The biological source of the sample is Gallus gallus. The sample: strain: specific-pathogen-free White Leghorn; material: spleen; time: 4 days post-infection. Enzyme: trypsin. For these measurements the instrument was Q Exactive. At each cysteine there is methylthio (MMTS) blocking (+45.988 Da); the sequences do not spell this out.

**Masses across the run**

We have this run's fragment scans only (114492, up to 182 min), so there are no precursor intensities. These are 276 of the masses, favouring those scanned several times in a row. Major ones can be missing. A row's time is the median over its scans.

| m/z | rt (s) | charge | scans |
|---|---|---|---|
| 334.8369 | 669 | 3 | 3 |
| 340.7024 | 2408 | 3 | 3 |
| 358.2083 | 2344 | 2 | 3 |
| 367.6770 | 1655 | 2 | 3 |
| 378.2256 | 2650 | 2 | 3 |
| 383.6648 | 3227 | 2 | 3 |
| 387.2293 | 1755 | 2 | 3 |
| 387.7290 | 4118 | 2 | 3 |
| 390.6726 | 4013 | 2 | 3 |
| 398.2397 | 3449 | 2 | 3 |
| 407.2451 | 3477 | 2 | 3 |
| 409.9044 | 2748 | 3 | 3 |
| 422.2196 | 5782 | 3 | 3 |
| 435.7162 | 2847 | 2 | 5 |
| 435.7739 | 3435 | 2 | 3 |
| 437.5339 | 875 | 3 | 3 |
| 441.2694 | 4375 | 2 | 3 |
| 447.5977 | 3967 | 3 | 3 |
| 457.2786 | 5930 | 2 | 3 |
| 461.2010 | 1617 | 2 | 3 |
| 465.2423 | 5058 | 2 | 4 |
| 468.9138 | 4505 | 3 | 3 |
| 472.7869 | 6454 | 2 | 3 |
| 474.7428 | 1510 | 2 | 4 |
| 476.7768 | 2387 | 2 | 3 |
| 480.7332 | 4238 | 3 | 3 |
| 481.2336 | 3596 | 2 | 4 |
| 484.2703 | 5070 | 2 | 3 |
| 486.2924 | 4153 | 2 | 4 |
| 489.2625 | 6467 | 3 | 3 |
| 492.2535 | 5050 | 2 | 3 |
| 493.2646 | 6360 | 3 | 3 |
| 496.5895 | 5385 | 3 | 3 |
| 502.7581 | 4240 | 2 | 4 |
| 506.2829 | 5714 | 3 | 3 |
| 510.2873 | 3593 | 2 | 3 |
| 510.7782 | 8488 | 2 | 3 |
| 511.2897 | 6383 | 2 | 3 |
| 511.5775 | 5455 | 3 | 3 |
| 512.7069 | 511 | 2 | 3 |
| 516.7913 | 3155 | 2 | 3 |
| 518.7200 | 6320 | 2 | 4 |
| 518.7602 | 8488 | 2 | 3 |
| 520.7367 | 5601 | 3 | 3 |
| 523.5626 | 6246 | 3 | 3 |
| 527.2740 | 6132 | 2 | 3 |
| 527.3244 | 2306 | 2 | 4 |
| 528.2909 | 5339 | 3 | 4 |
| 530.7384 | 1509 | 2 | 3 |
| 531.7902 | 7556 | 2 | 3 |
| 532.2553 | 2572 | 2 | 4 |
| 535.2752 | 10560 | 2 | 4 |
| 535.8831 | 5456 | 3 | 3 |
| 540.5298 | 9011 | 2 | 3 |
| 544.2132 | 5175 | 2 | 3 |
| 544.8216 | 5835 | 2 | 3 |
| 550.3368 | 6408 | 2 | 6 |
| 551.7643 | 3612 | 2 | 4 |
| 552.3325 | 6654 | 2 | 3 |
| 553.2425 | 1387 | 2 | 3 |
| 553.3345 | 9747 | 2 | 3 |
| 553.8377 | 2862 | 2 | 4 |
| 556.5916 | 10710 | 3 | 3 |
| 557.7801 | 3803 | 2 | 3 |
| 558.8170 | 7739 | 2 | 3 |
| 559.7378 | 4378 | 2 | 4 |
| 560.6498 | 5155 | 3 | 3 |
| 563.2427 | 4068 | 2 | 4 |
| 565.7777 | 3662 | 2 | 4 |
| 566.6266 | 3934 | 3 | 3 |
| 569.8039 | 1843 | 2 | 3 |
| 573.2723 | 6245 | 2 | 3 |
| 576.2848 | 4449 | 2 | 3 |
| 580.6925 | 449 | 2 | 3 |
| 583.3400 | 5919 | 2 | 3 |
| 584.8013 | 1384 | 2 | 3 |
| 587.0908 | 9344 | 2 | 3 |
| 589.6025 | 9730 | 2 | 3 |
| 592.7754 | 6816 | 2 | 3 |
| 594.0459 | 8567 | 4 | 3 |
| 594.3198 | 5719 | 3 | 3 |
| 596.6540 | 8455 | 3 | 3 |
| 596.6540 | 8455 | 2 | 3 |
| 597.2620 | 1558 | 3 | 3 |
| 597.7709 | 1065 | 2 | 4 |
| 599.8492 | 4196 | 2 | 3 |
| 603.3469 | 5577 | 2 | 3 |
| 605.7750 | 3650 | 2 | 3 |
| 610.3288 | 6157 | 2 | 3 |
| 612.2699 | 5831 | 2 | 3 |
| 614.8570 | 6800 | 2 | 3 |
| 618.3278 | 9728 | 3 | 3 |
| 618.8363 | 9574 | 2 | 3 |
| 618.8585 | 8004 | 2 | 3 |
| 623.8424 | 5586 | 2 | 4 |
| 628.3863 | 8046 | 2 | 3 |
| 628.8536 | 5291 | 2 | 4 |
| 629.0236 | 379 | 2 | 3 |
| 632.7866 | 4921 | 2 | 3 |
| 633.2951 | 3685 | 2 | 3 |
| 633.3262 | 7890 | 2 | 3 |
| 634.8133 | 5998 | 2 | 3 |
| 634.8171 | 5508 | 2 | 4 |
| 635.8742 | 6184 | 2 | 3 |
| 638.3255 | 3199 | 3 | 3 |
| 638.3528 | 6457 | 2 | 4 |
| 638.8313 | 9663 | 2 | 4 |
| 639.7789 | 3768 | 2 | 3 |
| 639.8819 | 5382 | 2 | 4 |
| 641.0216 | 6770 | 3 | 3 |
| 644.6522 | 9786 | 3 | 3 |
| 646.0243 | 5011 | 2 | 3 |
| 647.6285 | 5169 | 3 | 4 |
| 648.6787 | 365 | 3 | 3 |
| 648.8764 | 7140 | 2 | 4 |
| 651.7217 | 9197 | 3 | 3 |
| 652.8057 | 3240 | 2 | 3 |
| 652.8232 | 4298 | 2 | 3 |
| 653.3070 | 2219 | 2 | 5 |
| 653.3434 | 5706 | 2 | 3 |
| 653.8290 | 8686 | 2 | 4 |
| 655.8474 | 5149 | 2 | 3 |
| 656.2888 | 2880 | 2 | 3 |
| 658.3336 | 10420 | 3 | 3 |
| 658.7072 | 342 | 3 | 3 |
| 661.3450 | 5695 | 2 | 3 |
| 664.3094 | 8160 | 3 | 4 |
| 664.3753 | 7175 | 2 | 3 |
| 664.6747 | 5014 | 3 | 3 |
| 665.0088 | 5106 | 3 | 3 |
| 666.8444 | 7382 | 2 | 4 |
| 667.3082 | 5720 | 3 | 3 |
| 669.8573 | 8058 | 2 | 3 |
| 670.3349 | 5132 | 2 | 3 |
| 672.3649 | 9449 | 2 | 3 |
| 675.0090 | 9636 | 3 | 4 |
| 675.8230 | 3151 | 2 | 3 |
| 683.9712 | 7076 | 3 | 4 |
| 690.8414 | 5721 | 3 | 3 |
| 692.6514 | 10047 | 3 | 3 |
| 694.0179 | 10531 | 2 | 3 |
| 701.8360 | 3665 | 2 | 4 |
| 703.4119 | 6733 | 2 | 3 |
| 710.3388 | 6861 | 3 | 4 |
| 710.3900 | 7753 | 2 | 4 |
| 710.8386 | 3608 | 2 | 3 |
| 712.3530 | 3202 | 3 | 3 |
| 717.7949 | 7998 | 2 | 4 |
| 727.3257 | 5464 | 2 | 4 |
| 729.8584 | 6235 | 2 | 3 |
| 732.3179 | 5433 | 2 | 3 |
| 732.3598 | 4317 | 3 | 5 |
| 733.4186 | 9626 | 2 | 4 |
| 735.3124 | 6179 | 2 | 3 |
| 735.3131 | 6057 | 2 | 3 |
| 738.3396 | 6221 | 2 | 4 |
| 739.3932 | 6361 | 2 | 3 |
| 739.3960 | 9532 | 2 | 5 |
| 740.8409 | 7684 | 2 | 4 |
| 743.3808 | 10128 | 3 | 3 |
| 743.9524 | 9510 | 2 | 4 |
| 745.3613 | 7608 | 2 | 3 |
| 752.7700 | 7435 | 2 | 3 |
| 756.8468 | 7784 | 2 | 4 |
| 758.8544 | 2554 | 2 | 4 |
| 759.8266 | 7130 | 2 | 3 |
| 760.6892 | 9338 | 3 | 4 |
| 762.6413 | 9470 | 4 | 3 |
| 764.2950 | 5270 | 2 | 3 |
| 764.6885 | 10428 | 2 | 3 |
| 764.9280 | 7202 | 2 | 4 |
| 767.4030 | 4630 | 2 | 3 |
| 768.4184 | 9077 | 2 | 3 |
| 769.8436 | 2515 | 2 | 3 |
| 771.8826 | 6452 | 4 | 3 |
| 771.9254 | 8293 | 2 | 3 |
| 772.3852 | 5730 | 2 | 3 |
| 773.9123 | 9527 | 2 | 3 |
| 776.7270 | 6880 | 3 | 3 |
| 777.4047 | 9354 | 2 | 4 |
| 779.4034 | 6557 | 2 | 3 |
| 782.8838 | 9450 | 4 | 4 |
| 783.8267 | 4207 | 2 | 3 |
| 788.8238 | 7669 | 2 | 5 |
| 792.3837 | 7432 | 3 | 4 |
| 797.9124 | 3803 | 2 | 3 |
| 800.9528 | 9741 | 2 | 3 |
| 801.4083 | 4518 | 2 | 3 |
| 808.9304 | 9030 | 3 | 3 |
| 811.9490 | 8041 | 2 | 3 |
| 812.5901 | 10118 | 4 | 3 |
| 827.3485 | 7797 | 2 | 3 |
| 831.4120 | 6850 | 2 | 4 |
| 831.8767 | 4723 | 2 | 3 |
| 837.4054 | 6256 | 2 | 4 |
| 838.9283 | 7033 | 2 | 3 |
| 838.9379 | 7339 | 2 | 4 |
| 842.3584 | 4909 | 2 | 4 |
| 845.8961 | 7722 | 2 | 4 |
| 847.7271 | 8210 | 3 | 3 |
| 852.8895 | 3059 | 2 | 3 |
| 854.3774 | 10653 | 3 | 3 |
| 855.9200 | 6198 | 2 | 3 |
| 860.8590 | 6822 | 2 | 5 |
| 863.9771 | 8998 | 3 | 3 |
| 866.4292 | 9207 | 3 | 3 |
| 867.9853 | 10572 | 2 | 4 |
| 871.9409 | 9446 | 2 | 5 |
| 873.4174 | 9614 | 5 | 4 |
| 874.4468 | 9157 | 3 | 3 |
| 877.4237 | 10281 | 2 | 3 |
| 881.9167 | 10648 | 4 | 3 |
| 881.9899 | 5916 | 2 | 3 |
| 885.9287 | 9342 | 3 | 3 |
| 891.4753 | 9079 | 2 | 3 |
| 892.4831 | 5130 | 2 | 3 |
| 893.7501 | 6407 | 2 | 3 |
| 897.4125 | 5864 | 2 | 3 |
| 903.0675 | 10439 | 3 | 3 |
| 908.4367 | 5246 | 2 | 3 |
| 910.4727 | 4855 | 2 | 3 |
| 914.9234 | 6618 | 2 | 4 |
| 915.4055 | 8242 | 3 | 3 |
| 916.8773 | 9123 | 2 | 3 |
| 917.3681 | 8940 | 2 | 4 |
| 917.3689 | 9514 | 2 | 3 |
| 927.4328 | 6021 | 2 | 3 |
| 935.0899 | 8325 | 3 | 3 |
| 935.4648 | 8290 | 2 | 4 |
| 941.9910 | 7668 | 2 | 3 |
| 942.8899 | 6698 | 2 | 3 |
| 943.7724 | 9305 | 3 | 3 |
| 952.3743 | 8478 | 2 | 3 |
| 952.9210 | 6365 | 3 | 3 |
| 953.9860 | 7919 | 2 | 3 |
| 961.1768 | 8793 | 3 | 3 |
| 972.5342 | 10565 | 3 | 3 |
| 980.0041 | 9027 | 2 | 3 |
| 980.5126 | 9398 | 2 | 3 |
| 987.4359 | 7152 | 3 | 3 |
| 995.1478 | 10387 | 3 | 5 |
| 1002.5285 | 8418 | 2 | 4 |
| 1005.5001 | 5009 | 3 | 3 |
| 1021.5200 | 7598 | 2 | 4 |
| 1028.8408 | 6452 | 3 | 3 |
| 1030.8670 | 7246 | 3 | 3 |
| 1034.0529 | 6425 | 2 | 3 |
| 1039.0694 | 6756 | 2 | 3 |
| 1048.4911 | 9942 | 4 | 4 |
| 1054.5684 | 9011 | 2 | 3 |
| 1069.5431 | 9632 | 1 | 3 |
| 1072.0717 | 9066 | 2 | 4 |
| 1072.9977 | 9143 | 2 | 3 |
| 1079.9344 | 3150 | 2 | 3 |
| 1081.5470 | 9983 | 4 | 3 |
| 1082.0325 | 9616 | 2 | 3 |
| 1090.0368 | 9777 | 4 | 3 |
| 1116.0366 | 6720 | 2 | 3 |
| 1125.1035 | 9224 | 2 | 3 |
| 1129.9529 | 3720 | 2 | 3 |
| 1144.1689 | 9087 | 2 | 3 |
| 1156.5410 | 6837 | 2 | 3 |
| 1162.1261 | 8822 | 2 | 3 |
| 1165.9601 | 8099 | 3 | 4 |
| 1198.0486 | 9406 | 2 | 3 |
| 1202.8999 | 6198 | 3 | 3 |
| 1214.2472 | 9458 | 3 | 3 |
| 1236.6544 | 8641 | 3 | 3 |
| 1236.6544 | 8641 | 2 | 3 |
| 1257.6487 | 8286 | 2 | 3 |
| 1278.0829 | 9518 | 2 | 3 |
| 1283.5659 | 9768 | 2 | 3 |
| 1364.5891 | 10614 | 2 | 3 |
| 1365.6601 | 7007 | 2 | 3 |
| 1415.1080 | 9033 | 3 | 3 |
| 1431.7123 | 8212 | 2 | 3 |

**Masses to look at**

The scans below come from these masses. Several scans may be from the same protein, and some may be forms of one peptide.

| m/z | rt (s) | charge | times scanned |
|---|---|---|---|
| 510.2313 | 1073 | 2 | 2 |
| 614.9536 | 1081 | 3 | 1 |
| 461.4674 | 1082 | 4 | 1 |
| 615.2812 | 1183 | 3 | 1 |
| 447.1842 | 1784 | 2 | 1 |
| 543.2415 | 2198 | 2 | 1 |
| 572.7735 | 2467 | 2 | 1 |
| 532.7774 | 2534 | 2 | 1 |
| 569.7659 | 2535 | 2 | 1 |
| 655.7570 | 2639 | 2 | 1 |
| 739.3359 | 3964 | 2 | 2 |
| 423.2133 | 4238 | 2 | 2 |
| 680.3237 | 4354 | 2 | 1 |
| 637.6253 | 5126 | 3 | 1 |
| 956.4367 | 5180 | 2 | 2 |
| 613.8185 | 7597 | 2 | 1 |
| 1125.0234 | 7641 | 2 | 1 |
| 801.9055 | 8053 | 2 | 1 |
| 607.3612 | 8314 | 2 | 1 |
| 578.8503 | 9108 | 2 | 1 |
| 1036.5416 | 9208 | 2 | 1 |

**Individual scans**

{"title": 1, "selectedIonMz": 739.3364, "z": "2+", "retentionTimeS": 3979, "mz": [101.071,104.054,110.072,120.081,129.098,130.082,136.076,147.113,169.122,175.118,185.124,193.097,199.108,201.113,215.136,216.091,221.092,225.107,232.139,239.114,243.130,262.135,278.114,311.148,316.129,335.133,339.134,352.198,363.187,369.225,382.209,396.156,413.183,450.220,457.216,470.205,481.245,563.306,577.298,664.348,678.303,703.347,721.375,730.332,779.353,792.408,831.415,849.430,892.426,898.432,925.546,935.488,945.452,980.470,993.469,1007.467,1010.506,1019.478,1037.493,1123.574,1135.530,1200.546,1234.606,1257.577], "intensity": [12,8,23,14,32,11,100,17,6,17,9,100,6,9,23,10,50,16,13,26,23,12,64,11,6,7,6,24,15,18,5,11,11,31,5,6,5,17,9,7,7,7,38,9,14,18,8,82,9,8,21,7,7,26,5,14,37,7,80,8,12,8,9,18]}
Suggested sequence: GYGYGMGAGTLSTDK
Conf.: 99%
Source protein: Cysteine and glycine-rich protein 1 (CSRP1, P67966)
Ion assignments: 104.054 immonium M, 136.076 immonium Y, 147.113 y1, 193.097 a2, 221.092 b2, 278.114 b3, 363.187 y3, 450.220 y4, 563.306 y5, 664.348 y6, 721.375 y7, 730.332 prec-H2O 2+, 792.408 y8, 831.415 y9-H2O, 849.430 y9, 980.470 y10, 1019.478 y11-H2O, 1037.493 y11, 1200.546 y12, 1257.577 y13

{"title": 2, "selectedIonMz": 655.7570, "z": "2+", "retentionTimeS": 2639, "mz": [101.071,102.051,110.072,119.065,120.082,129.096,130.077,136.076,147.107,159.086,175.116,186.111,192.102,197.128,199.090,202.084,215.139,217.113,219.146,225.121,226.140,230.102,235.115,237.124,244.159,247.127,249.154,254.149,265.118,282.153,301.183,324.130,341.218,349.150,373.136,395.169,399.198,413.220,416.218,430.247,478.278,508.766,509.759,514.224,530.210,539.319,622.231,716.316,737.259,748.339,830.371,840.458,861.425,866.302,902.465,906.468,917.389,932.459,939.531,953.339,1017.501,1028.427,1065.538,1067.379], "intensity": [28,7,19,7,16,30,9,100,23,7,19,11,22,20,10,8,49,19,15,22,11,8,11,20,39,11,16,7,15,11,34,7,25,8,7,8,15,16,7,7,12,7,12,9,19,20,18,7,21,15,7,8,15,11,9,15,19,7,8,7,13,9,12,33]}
Suggested sequence: ELGGSEDGCDGPK picked at isotope +1
Conf.: 99%
Source protein: A-kinase anchoring protein 8 (AKAP8, A0A8V0XM32)
Ion assignments: 215.139 a2, 225.121 b2-H2O, 301.183 y3, 416.218 y4, 622.231 y6, 737.259 y7, 866.302 y8, 953.339 y9, 1067.379 y11

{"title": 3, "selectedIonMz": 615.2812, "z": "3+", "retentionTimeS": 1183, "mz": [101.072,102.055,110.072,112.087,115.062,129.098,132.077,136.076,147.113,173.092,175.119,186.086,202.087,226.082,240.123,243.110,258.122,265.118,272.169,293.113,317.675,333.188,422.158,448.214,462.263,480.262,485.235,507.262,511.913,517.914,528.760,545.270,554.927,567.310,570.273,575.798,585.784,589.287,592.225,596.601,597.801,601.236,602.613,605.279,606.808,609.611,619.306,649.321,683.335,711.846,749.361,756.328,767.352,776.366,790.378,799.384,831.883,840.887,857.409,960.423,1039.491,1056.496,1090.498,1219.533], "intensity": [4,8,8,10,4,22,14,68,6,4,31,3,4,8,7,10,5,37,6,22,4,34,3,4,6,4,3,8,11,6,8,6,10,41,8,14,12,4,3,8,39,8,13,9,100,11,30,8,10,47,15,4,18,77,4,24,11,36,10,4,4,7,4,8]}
Suggested sequence: YEEGQSHRPTNPN[Deamidated]ASR
Conf.: 99%
Source protein: Cysteine and glycine-rich protein 1 (CSRP1, P67966)
Ion assignments: 101.072 immonium Q, 102.055 immonium E, 110.072 immonium H, 112.087 immonium R-NH3, 136.076 immonium Y, 175.119 y1, 186.086 internal GQ, 265.118 a2, 293.113 b2, 333.188 y3, 422.158 b3, 448.214 y4, 507.262 y9 2+, 517.914 y14 3+, 545.270 y5, 609.611 prec-NH3 3+, 619.306 y11 2+, 683.335 y12 2+, 711.846 y13 2+, 756.328 b13 2+, 776.366 y14 2+, 831.883 y15-H2O 2+, 840.887 y15 2+, 857.409 y8

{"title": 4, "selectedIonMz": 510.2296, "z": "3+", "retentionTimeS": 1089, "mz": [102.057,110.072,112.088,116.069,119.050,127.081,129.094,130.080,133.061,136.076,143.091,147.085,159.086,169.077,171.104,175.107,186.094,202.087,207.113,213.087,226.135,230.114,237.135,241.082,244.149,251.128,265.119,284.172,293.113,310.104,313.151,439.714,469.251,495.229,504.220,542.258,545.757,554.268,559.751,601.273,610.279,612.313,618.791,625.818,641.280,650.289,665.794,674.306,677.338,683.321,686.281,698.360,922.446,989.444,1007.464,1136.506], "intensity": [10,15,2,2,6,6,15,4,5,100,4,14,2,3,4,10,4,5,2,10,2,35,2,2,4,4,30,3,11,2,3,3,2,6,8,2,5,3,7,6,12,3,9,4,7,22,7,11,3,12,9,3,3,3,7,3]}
Against scan 3, this peptide measures about 315.15 Da lighter. The peaks in common include scan 3's b2. Moved by the same mass, divided by the ion's charge: that scan's y4 to 133.061 (y1 here), y5 to 230.114 (y2 here), y8 to 542.258 (y5 here), y13 2+ to 554.268 (y10 2+ here), y14 2+ to 618.791 (y11 2+ here).
Suggested sequence: YEEGQSHRPTNPN
Conf.: 99%
Source protein: Cysteine and glycine-rich protein 1 (CSRP1, P67966)
Ion assignments: 102.057 immonium E, 110.072 immonium H, 112.088 immonium R-NH3, 133.061 y1, 136.076 immonium Y, 213.087 y2-NH3, 230.114 y2, 265.119 a2, 293.113 b2, 313.151 internal PTN, 469.251 internal RPTN, 542.258 y5, 545.757 y10-NH3 2+, 554.268 y10 2+, 610.279 y11-NH3 2+, 618.791 y11 2+, 641.280 b11-H2O 2+, 650.289 b11 2+, 674.306 y12-H2O 2+, 698.360 y6, 922.446 y8

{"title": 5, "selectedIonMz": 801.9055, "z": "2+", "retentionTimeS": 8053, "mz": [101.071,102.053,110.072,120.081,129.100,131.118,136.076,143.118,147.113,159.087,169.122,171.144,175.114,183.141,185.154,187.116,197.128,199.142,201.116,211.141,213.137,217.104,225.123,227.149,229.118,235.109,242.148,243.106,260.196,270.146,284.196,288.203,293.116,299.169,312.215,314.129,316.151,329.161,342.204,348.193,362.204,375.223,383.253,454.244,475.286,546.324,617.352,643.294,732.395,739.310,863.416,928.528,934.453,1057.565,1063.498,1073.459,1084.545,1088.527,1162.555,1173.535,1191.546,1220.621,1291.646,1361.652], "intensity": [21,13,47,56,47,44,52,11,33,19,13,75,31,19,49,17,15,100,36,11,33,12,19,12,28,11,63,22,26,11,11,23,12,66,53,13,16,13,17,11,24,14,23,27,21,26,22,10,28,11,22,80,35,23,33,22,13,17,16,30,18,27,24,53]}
Suggested sequence: LQGLQEAMDELDLK
Conf.: 99%
Source protein: Dystrophin (DMD, P11533)
Ion assignments: 101.071 immonium Q, 102.053 immonium E, 147.113 y1, 225.123 b2-NH3, 242.148 b2, 260.196 y2, 299.169 b3, 342.204 internal LDL, 375.223 y3, 617.352 y5, 863.416 y7, 934.453 y8, 1063.498 y9, 1173.535 y10-H2O, 1191.546 y10, 1361.652 y12

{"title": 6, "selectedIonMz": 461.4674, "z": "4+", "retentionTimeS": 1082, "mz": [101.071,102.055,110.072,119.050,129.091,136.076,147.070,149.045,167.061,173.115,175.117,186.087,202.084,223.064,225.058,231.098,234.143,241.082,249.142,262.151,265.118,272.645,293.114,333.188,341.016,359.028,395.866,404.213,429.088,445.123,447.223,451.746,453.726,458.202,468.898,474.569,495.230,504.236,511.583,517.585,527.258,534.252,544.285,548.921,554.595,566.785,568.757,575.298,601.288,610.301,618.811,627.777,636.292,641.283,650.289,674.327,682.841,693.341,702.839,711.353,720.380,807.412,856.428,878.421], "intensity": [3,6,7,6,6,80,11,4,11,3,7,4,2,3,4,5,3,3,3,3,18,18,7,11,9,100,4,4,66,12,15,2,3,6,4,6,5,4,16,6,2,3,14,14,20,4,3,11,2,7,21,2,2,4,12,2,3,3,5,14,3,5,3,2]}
Relative to scan 3, this peptide measures about 0.98 Da lighter. The peaks in common include scan 3's b2, y1 and y3. Moved by the same mass, divided by the ion's charge: scan 3's y5 to 544.285, y8 to 856.428, y11 2+ to 618.811, y12 2+ to 682.841, y13 2+ to 711.353.
Suggested sequence: YEEGQSHRPTNPNASR
Conf.: 99%
Source protein: Cysteine and glycine-rich protein 1 (CSRP1, P67966)
Ion assignments: 101.071 immonium Q, 102.055 immonium E, 110.072 immonium H, 136.076 immonium Y, 175.117 y1, 186.087 internal GQ, 262.151 y2, 265.118 a2, 272.645 y5 2+, 293.114 b2, 333.188 y3, 474.569 y13 3+, 517.585 y14 3+, 527.258 y5-NH3, 544.285 y5, 566.785 y10-NH3 2+, 575.298 y10 2+, 610.301 y11-NH3 2+, 618.811 y11 2+, 641.283 b11-H2O 2+, 650.289 b11 2+, 674.327 y12-NH3 2+, 682.841 y12 2+, 702.839 y13-NH3 2+, 711.353 y13 2+, 856.428 y8

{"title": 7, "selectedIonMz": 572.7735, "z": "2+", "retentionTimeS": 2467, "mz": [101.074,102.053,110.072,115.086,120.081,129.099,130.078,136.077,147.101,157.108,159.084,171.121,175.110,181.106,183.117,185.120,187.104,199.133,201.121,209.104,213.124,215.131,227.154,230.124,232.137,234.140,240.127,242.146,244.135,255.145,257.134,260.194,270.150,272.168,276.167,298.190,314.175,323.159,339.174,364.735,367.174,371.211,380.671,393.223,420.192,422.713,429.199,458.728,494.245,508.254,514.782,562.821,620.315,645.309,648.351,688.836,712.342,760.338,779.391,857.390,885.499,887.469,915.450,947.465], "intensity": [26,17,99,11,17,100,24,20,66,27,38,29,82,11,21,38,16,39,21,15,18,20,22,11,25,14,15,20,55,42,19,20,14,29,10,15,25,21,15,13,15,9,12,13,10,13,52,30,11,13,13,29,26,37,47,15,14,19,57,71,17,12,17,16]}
Suggested sequence: SSLPDHDAFR
Conf.: 98%
Source protein: A-kinase anchoring protein 8 (AKAP8, A0A8V0XM32)
Ion assignments: 110.072 immonium H, 120.081 immonium F, 157.108 y1-H2O, 323.159 y5 2+, 380.671 y6 2+, 393.223 y3, 420.192 y7-H2O 2+, 429.199 y7 2+, 508.254 y4, 645.309 y5, 760.338 y6, 857.390 y7

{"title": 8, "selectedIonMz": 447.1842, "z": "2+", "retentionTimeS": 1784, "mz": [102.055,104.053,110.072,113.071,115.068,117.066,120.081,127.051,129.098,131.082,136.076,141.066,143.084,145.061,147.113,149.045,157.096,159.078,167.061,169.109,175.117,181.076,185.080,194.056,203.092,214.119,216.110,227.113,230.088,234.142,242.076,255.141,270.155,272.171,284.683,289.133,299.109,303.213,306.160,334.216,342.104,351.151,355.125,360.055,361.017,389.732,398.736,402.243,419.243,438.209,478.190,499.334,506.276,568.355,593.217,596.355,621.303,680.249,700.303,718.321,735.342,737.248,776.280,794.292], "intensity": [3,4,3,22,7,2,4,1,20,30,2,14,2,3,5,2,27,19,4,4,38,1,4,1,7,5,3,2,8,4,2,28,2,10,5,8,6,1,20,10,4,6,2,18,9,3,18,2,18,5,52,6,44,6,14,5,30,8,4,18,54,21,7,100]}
Suggested sequence: VGGSDGCPR
Conf.: 99%
Source protein: Cysteine and glycine-rich protein 1 (CSRP1, P67966)
Ion assignments: 157.096 b2, 175.117 y1, 214.119 b3, 272.171 y2, 478.190 y4, 593.217 y5, 680.249 y6, 776.280 y8-H2O, 794.292 y8

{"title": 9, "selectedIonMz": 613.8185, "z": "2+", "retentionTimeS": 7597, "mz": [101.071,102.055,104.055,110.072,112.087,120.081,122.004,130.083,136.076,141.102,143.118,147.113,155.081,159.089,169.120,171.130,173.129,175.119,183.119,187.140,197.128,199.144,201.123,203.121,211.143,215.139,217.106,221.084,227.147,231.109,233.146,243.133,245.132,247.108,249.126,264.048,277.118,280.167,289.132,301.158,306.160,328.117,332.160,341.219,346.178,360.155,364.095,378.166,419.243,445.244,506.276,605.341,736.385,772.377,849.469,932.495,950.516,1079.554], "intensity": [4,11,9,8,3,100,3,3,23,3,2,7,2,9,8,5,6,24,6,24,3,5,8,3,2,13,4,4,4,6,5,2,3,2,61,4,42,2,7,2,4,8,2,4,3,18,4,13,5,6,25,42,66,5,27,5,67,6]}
Suggested sequence: not identified

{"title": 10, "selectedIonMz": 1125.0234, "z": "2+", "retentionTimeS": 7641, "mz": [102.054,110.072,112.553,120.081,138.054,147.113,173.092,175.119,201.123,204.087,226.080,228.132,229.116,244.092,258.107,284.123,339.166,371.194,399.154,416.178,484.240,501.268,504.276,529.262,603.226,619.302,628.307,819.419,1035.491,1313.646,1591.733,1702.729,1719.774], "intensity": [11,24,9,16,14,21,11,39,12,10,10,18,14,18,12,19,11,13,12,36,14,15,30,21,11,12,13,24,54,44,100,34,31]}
Suggested sequence: ATENIQGGAEEISESLDSLER picked at isotope +1
Conf.: 45%
Could also be: ATENIQ[Deamidated]GGAEEISESLDSLER (prob. 45%)
Source protein: Dystrophin (DMD, P11533)
Ion assignments for the leading candidate: 102.054 immonium E, 173.092 b2, 175.119 y1, 201.123 internal IS, 226.080 internal EN-H2O, 228.132 internal NI, 229.116 internal LD, 244.092 internal EN, 258.107 internal GAE, 284.123 b3-H2O, 399.154 b4-NH3, 416.178 b4, 501.268 a5, 504.276 y4, 529.262 b5, 619.302 y5, 819.419 y7, 1035.491 y9, 1591.733 y15, 1719.774 y16

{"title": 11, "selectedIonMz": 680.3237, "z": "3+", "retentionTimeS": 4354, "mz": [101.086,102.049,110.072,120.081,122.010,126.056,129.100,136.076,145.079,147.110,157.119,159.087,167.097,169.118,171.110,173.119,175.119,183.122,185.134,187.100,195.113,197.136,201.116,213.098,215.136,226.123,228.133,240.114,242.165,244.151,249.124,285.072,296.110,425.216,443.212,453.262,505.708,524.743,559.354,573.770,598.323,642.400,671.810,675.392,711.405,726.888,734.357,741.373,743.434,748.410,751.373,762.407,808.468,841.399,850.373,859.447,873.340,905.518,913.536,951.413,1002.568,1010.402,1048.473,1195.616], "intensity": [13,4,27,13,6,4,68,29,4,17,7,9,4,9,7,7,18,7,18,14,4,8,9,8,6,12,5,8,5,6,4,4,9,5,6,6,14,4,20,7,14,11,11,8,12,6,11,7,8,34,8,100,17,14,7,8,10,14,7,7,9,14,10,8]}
Suggested sequence: KNLDSTTVAVHGDEIYCK
Conf.: 90%
Source protein: Cysteine and glycine-rich protein 1 (CSRP1, P67966)
Ion assignments: 110.072 immonium H, 129.100 y1-H2O, 136.076 immonium Y, 147.110 y1, 226.123 b2-NH3, 296.110 y2, 505.708 y8 2+, 734.357 b14 2+, 859.447 b8, 873.340 y7, 1010.402 y8

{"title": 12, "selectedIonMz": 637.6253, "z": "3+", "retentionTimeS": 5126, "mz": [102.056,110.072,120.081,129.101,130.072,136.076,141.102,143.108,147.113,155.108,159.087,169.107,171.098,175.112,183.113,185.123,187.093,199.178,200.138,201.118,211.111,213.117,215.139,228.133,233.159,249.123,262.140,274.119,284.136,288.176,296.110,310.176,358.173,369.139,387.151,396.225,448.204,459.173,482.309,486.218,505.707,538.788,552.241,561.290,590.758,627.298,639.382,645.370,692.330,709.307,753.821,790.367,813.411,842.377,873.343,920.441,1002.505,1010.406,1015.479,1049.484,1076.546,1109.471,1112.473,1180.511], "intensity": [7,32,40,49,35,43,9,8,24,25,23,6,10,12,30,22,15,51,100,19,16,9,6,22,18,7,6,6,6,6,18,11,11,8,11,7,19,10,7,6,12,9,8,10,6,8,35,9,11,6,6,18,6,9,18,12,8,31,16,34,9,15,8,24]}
Relative to scan 11, this peptide measures about 128.10 Da lighter. Shared peaks include that scan's y1, y2, y7, y8 and y8 2+.
Suggested sequence: NLDSTTVAVHGDEIYCK
Conf.: 99%
Source protein: Cysteine and glycine-rich protein 1 (CSRP1, P67966)
Ion assignments: 102.056 immonium E, 110.072 immonium H, 129.101 y1-H2O, 136.076 immonium Y, 147.113 y1, 200.138 a2, 211.111 b2-NH3, 228.133 b2, 296.110 y2, 459.173 y3, 505.707 y8 2+, 590.758 y10 2+, 842.377 y15 2+, 873.343 y7, 1010.406 y8, 1109.471 y9, 1180.511 y10

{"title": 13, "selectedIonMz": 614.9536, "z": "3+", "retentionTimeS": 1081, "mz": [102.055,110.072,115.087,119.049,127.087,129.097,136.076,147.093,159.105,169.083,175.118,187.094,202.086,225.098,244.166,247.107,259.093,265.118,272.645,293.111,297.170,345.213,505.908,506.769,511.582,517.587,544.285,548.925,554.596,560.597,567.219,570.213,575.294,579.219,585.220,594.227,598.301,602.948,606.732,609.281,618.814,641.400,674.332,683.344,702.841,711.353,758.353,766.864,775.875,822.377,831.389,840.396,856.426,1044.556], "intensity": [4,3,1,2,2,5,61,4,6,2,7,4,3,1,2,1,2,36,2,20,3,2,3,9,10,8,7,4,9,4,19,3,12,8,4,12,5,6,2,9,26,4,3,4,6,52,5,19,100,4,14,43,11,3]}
Same neutral mass as scan 6, in a different charge state and at about the same time. Shared peaks include that scan's y1, y5, y5 2+, y8, y10 2+, y11 2+, y13 2+ and y14 3+.
Suggested sequence: YEEGQSHRPTNPNASR
Conf.: 99%
Source protein: Cysteine and glycine-rich protein 1 (CSRP1, P67966)
Ion assignments: 102.055 immonium E, 110.072 immonium H, 136.076 immonium Y, 175.118 y1, 225.098 internal SH, 259.093 internal EE, 265.118 a2, 272.645 y5 2+, 293.111 b2, 506.769 y9 2+, 517.587 y14 3+, 544.285 y5, 560.597 y15 3+, 575.294 y10 2+, 609.281 prec-NH3 3+, 618.814 y11 2+, 674.332 y12-NH3 2+, 702.841 y13-NH3 2+, 711.353 y13 2+, 766.864 y14-H2O 2+, 775.875 y14 2+, 831.389 y15-H2O 2+, 840.396 y15 2+, 856.426 y8

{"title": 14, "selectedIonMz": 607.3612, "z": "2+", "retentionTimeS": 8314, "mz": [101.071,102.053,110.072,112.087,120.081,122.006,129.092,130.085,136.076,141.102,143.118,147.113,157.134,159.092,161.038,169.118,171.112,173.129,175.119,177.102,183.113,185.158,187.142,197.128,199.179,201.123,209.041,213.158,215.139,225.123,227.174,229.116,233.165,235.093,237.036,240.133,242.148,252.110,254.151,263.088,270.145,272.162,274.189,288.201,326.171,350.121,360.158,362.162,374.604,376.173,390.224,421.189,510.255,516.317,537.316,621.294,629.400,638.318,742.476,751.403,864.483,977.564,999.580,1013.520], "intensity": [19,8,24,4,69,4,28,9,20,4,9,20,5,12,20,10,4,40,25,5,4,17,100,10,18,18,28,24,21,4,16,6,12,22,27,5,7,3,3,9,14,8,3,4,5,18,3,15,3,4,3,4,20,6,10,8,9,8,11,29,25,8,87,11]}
Suggested sequence: TIGAELIELVR
Conf.: 99%
Source protein: NCK interacting protein with SH3 domain (NCKIPSD, E1C7M3)
Ion assignments: 112.087 immonium R-NH3, 175.119 y1, 187.142 a2, 197.128 b2-H2O, 215.139 b2, 242.148 internal IGA, 254.151 b3-H2O, 272.162 b3, 274.189 y2, 516.317 y4, 629.400 y5, 742.476 y6, 999.580 y9
Further peaks fit a co-eluting peptide: SCLLLQFTDK (2+, m/z 607.30): 147.113 y1, 237.036 b2, 350.121 b3, 510.255 y4, 638.318 y5, 751.403 y6, 864.483 y7, 977.564 y8

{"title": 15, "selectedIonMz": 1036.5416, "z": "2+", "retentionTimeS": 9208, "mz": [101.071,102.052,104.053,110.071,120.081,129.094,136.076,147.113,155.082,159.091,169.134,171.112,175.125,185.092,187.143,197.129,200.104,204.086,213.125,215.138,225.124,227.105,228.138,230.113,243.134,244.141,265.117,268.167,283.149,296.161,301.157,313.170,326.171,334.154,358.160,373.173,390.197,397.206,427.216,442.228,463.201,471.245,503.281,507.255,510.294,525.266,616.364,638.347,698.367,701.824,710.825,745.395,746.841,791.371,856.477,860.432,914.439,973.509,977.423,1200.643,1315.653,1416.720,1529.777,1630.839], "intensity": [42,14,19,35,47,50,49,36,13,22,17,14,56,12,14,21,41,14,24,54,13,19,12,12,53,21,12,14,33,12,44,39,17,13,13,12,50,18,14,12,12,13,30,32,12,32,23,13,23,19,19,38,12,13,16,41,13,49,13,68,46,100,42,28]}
Suggested sequence: ELAQTLTDGGILDELINEK
Conf.: 99%
Source protein: Dystrophin (DMD, P11533)
Ion assignments: 101.071 immonium Q, 147.113 y1, 171.112 internal GI, 200.104 internal AQ, 215.138 a2, 225.124 b2-H2O, 230.113 internal QT, 243.134 b2, 296.161 b3-H2O, 358.160 internal LDE, 373.173 y3-NH3, 390.197 y3, 442.228 b4, 471.245 internal ILDE, 503.281 y4, 525.266 b5-H2O, 616.364 y5, 638.347 b6-H2O, 745.395 y6, 860.432 y7, 973.509 y8, 1200.643 y11, 1315.653 y12, 1416.720 y13, 1529.777 y14, 1630.839 y15

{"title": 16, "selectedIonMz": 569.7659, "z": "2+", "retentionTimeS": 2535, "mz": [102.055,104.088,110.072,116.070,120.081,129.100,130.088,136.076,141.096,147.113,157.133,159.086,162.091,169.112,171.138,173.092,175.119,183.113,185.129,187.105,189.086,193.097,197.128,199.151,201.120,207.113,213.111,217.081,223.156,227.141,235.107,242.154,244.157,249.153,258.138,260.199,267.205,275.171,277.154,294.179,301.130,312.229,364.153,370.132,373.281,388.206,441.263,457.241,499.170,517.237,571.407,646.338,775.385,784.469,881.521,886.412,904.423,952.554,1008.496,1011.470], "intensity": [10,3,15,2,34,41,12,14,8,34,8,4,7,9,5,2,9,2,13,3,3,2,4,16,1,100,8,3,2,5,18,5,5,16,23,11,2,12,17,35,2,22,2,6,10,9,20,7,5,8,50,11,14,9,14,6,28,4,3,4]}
Suggested sequence: SFEEEEIQK
Conf.: 99%
Source protein: A-kinase anchoring protein 8 (AKAP8, A0A8V0XM32)
Ion assignments: 102.055 immonium E, 120.081 immonium F, 130.088 y1-NH3, 147.113 y1, 207.113 a2, 235.107 b2, 275.171 y2, 364.153 b3, 517.237 y8-H2O 2+, 646.338 y5, 775.385 y6, 886.412 y7-H2O, 904.423 y7

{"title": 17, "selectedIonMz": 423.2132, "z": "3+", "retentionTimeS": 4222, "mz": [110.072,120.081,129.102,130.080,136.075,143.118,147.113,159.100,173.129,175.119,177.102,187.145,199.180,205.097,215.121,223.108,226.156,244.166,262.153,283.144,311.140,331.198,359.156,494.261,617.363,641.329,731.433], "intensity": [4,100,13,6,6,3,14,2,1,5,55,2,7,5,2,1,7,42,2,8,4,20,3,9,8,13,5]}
Suggested sequence: none found

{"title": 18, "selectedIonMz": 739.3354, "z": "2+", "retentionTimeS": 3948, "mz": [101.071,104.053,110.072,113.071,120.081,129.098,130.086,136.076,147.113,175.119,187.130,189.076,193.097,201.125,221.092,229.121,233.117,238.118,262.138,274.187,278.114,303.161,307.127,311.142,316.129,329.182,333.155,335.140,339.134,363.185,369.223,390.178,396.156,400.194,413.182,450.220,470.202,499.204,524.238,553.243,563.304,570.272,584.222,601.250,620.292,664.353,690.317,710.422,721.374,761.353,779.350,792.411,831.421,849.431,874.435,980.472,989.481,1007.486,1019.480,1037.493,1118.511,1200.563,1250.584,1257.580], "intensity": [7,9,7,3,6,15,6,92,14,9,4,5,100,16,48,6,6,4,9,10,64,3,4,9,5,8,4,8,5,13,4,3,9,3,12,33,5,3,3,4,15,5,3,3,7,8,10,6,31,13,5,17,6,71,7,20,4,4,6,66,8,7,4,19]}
The same precursor as scan 1. Recurring here: scan 1's y6, y7, y8, y9, y10, y11, y12 and y13.
Suggested sequence: GYGYGMGAGTLSTDK
Conf.: 99%
Source protein: Cysteine and glycine-rich protein 1 (CSRP1, P67966)
Ion assignments: 104.053 immonium M, 130.086 y1-NH3, 136.076 immonium Y, 147.113 y1, 193.097 a2, 201.125 internal LS, 221.092 b2, 262.138 y2, 278.114 b3, 363.185 y3, 450.220 y4, 563.304 y5, 620.292 y13-H2O 2+, 664.353 y6, 721.374 y7, 792.411 y8, 831.421 y9-H2O, 849.431 y9, 980.472 y10, 1019.480 y11-H2O, 1037.493 y11, 1200.563 y12, 1257.580 y13
Further peaks fit a co-eluting peptide: DLQDELAGNSEQR (2+, m/z 737.84): 175.119 y1, 229.121 b2, 601.250 b5, 690.317 y6, 761.353 y7, 874.435 y8, 1118.511 y10

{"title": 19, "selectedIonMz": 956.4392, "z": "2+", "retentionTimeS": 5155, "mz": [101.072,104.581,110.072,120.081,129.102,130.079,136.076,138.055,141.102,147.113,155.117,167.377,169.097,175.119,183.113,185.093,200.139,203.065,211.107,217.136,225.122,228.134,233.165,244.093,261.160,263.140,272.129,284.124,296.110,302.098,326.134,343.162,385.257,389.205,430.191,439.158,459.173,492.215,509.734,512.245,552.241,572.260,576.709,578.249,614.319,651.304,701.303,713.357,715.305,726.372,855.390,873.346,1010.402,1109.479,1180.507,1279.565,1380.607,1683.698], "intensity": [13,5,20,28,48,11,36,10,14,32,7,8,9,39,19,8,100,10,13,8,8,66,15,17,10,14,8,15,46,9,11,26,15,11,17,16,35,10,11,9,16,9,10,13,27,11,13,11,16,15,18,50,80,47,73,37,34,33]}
Suggested sequence: NLDSTTVAVHGDEIYCK picked at isotope +1
Conf.: 99%
Source protein: Cysteine and glycine-rich protein 1 (CSRP1, P67966)
Ion assignments: 110.072 immonium H, 129.102 y1-H2O, 136.076 immonium Y, 147.113 y1, 200.139 a2, 203.065 internal DS, 211.107 b2-NH3, 228.134 b2, 296.110 y2, 302.098 internal GDE, 326.134 b3-NH3, 343.162 b3, 389.205 internal STTV, 430.191 b4, 439.158 internal HGDE, 459.173 y3, 572.260 y4, 701.303 y5, 713.357 b7-H2O, 873.346 y7, 1010.402 y8, 1109.479 y9, 1180.507 y10, 1279.565 y11, 1380.607 y12

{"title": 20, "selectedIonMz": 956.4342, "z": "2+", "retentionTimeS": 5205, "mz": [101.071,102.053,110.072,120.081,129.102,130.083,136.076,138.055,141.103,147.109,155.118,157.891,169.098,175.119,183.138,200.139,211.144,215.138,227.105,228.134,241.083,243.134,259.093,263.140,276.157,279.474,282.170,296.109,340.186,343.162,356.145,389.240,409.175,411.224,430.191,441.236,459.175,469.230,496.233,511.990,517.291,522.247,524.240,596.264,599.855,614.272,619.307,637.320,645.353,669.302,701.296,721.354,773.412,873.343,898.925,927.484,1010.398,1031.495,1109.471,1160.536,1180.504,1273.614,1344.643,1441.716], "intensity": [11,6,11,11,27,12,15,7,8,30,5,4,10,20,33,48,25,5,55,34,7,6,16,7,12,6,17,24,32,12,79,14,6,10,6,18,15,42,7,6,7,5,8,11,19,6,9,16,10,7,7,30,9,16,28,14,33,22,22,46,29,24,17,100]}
Suggested sequence: NLDSTTVAVHGDEIYCK picked at isotope +1
Conf.: 99%
Source protein: Cysteine and glycine-rich protein 1 (CSRP1, P67966)
Ion assignments: 102.053 immonium E, 110.072 immonium H, 129.102 y1-H2O, 136.076 immonium Y, 200.139 a2, 228.134 b2, 296.109 y2, 343.162 b3, 430.191 b4, 459.175 y3, 614.272 b6-H2O, 701.296 y5, 873.343 y7, 1010.398 y8, 1109.471 y9, 1180.504 y10

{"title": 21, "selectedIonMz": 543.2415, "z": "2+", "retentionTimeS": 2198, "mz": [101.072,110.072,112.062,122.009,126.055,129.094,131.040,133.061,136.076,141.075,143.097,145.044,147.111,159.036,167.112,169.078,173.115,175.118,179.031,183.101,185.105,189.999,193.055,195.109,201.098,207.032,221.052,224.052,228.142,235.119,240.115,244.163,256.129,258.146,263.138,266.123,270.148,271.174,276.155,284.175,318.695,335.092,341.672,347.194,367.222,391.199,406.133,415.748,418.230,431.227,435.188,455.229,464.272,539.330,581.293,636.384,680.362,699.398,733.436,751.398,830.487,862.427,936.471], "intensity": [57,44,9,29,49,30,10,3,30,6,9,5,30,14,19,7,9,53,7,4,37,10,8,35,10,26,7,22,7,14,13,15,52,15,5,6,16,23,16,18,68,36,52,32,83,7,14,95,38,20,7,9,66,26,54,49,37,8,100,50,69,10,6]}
Suggested sequence: CGQAVYAAEK
Conf.: 99%
Source protein: Cysteine and glycine-rich protein 1 (CSRP1, P67966)
Ion assignments: 101.072 immonium Q, 122.009 a1, 136.076 immonium Y, 147.111 y1, 179.031 a2, 258.146 y2-H2O, 276.155 y2, 347.194 y3, 418.230 y4, 431.227 y8-H2O 2+, 435.188 internal YAAE, 581.293 y5, 680.362 y6, 751.398 y7, 862.427 y8-NH3, 936.471 y9

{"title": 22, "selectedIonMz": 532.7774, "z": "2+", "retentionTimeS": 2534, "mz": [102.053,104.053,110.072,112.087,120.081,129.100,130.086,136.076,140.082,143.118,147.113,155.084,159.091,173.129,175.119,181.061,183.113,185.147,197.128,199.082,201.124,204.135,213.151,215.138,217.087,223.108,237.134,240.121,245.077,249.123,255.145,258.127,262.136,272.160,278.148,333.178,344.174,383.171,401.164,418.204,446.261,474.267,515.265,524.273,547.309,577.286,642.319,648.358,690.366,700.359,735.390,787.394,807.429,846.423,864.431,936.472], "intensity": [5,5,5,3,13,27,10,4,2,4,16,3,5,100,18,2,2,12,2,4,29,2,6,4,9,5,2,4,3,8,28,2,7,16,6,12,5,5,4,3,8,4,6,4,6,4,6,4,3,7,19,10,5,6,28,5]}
Suggested sequence: SLESTTLADK
Conf.: 99%
Source protein: Cysteine and glycine-rich protein 1 (CSRP1, P67966)
Ion assignments: 130.086 y1-NH3, 147.113 y1, 173.129 a2, 183.113 b2-H2O, 197.128 internal TL-H2O, 201.124 b2, 215.138 internal TL, 333.178 y3, 446.261 y4, 547.309 y5, 648.358 y6, 735.390 y7, 846.423 y8-H2O, 864.431 y8

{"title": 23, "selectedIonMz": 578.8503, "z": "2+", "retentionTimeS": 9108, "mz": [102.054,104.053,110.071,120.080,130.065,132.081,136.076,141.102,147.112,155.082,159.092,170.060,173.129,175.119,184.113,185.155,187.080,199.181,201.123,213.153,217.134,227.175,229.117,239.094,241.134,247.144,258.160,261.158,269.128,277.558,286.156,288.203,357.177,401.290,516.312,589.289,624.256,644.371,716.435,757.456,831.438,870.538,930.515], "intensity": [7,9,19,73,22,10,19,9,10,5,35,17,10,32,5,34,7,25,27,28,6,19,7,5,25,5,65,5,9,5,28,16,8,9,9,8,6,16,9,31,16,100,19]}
Suggested sequence: WVLLQDILR picked at isotope +1
Conf.: 99%
Source protein: Dystrophin (DMD, P11533)
Ion assignments: 159.092 immonium W, 175.119 y1, 199.181 internal LL-CO, 201.123 internal DI-CO, 227.175 internal LL, 229.117 internal DI, 258.160 a2, 286.156 b2, 288.203 y2, 357.177 internal LQD, 401.290 y3, 516.312 y4, 644.371 y5, 757.456 y6, 870.538 y7

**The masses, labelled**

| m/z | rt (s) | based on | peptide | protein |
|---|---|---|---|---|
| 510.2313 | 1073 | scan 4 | YEEGQSHRPTNPN | CSRP1 |
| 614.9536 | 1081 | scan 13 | YEEGQSHRPTNPNASR | CSRP1 |
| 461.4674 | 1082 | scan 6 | YEEGQSHRPTNPNASR | CSRP1 |
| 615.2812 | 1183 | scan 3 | YEEGQSHRPTNPN[Deamidated]ASR | CSRP1 |
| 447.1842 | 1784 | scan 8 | VGGSDGCPR | CSRP1 |
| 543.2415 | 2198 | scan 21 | CGQAVYAAEK | CSRP1 |
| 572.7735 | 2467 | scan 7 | SSLPDHDAFR | AKAP8 |
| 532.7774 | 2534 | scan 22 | SLESTTLADK | CSRP1 |
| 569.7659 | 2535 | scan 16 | SFEEEEIQK | AKAP8 |
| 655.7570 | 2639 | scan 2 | ELGGSEDGCDGPK picked at isotope +1 | AKAP8 |
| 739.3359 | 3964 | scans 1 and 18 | GYGYGMGAGTLSTDK | CSRP1 |
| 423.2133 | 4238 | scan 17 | not assigned | - |
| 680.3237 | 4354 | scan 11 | KNLDSTTVAVHGDEIYCK | CSRP1 |
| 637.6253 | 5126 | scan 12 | NLDSTTVAVHGDEIYCK | CSRP1 |
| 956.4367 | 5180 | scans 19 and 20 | NLDSTTVAVHGDEIYCK picked at isotope +1 | CSRP1 |
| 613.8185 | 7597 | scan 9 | not assigned | - |
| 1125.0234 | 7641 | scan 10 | ATENIQGGAEEISESLDSLER picked at isotope +1 (uncertain) | DMD |
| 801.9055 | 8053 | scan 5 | LQGLQEAMDELDLK | DMD |
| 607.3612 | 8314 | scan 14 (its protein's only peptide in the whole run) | TIGAELIELVR | NCKIPSD (rests on one peptide) |
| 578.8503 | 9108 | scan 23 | WVLLQDILR picked at isotope +1 | DMD |
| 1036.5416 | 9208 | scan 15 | ELAQTLTDGGILDELINEK | DMD |

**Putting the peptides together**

- Scans 1, 3, 4, 6, 8, 11, 12, 13, 18, 19, 20, 21 and 22: 8 peptides of Cysteine and glycine-rich protein 1 (CSRP1, P67966). These scans cover residues 42-59, 70-84, 92-107, 112-130 and 151-160 of its 192 residues.
- Scans 2, 7 and 16: 3 peptides of A-kinase anchoring protein 8 (AKAP8, A0A8V0XM32). These scans cover residues 167-176, 450-458 and 648-660 of its 781 residues.
- Scans 5, 10, 15 and 23: 4 peptides of Dystrophin (DMD, P11533). These scans cover residues 553-561, 1293-1313, 1327-1345 and 2933-2946 of its 3660 residues.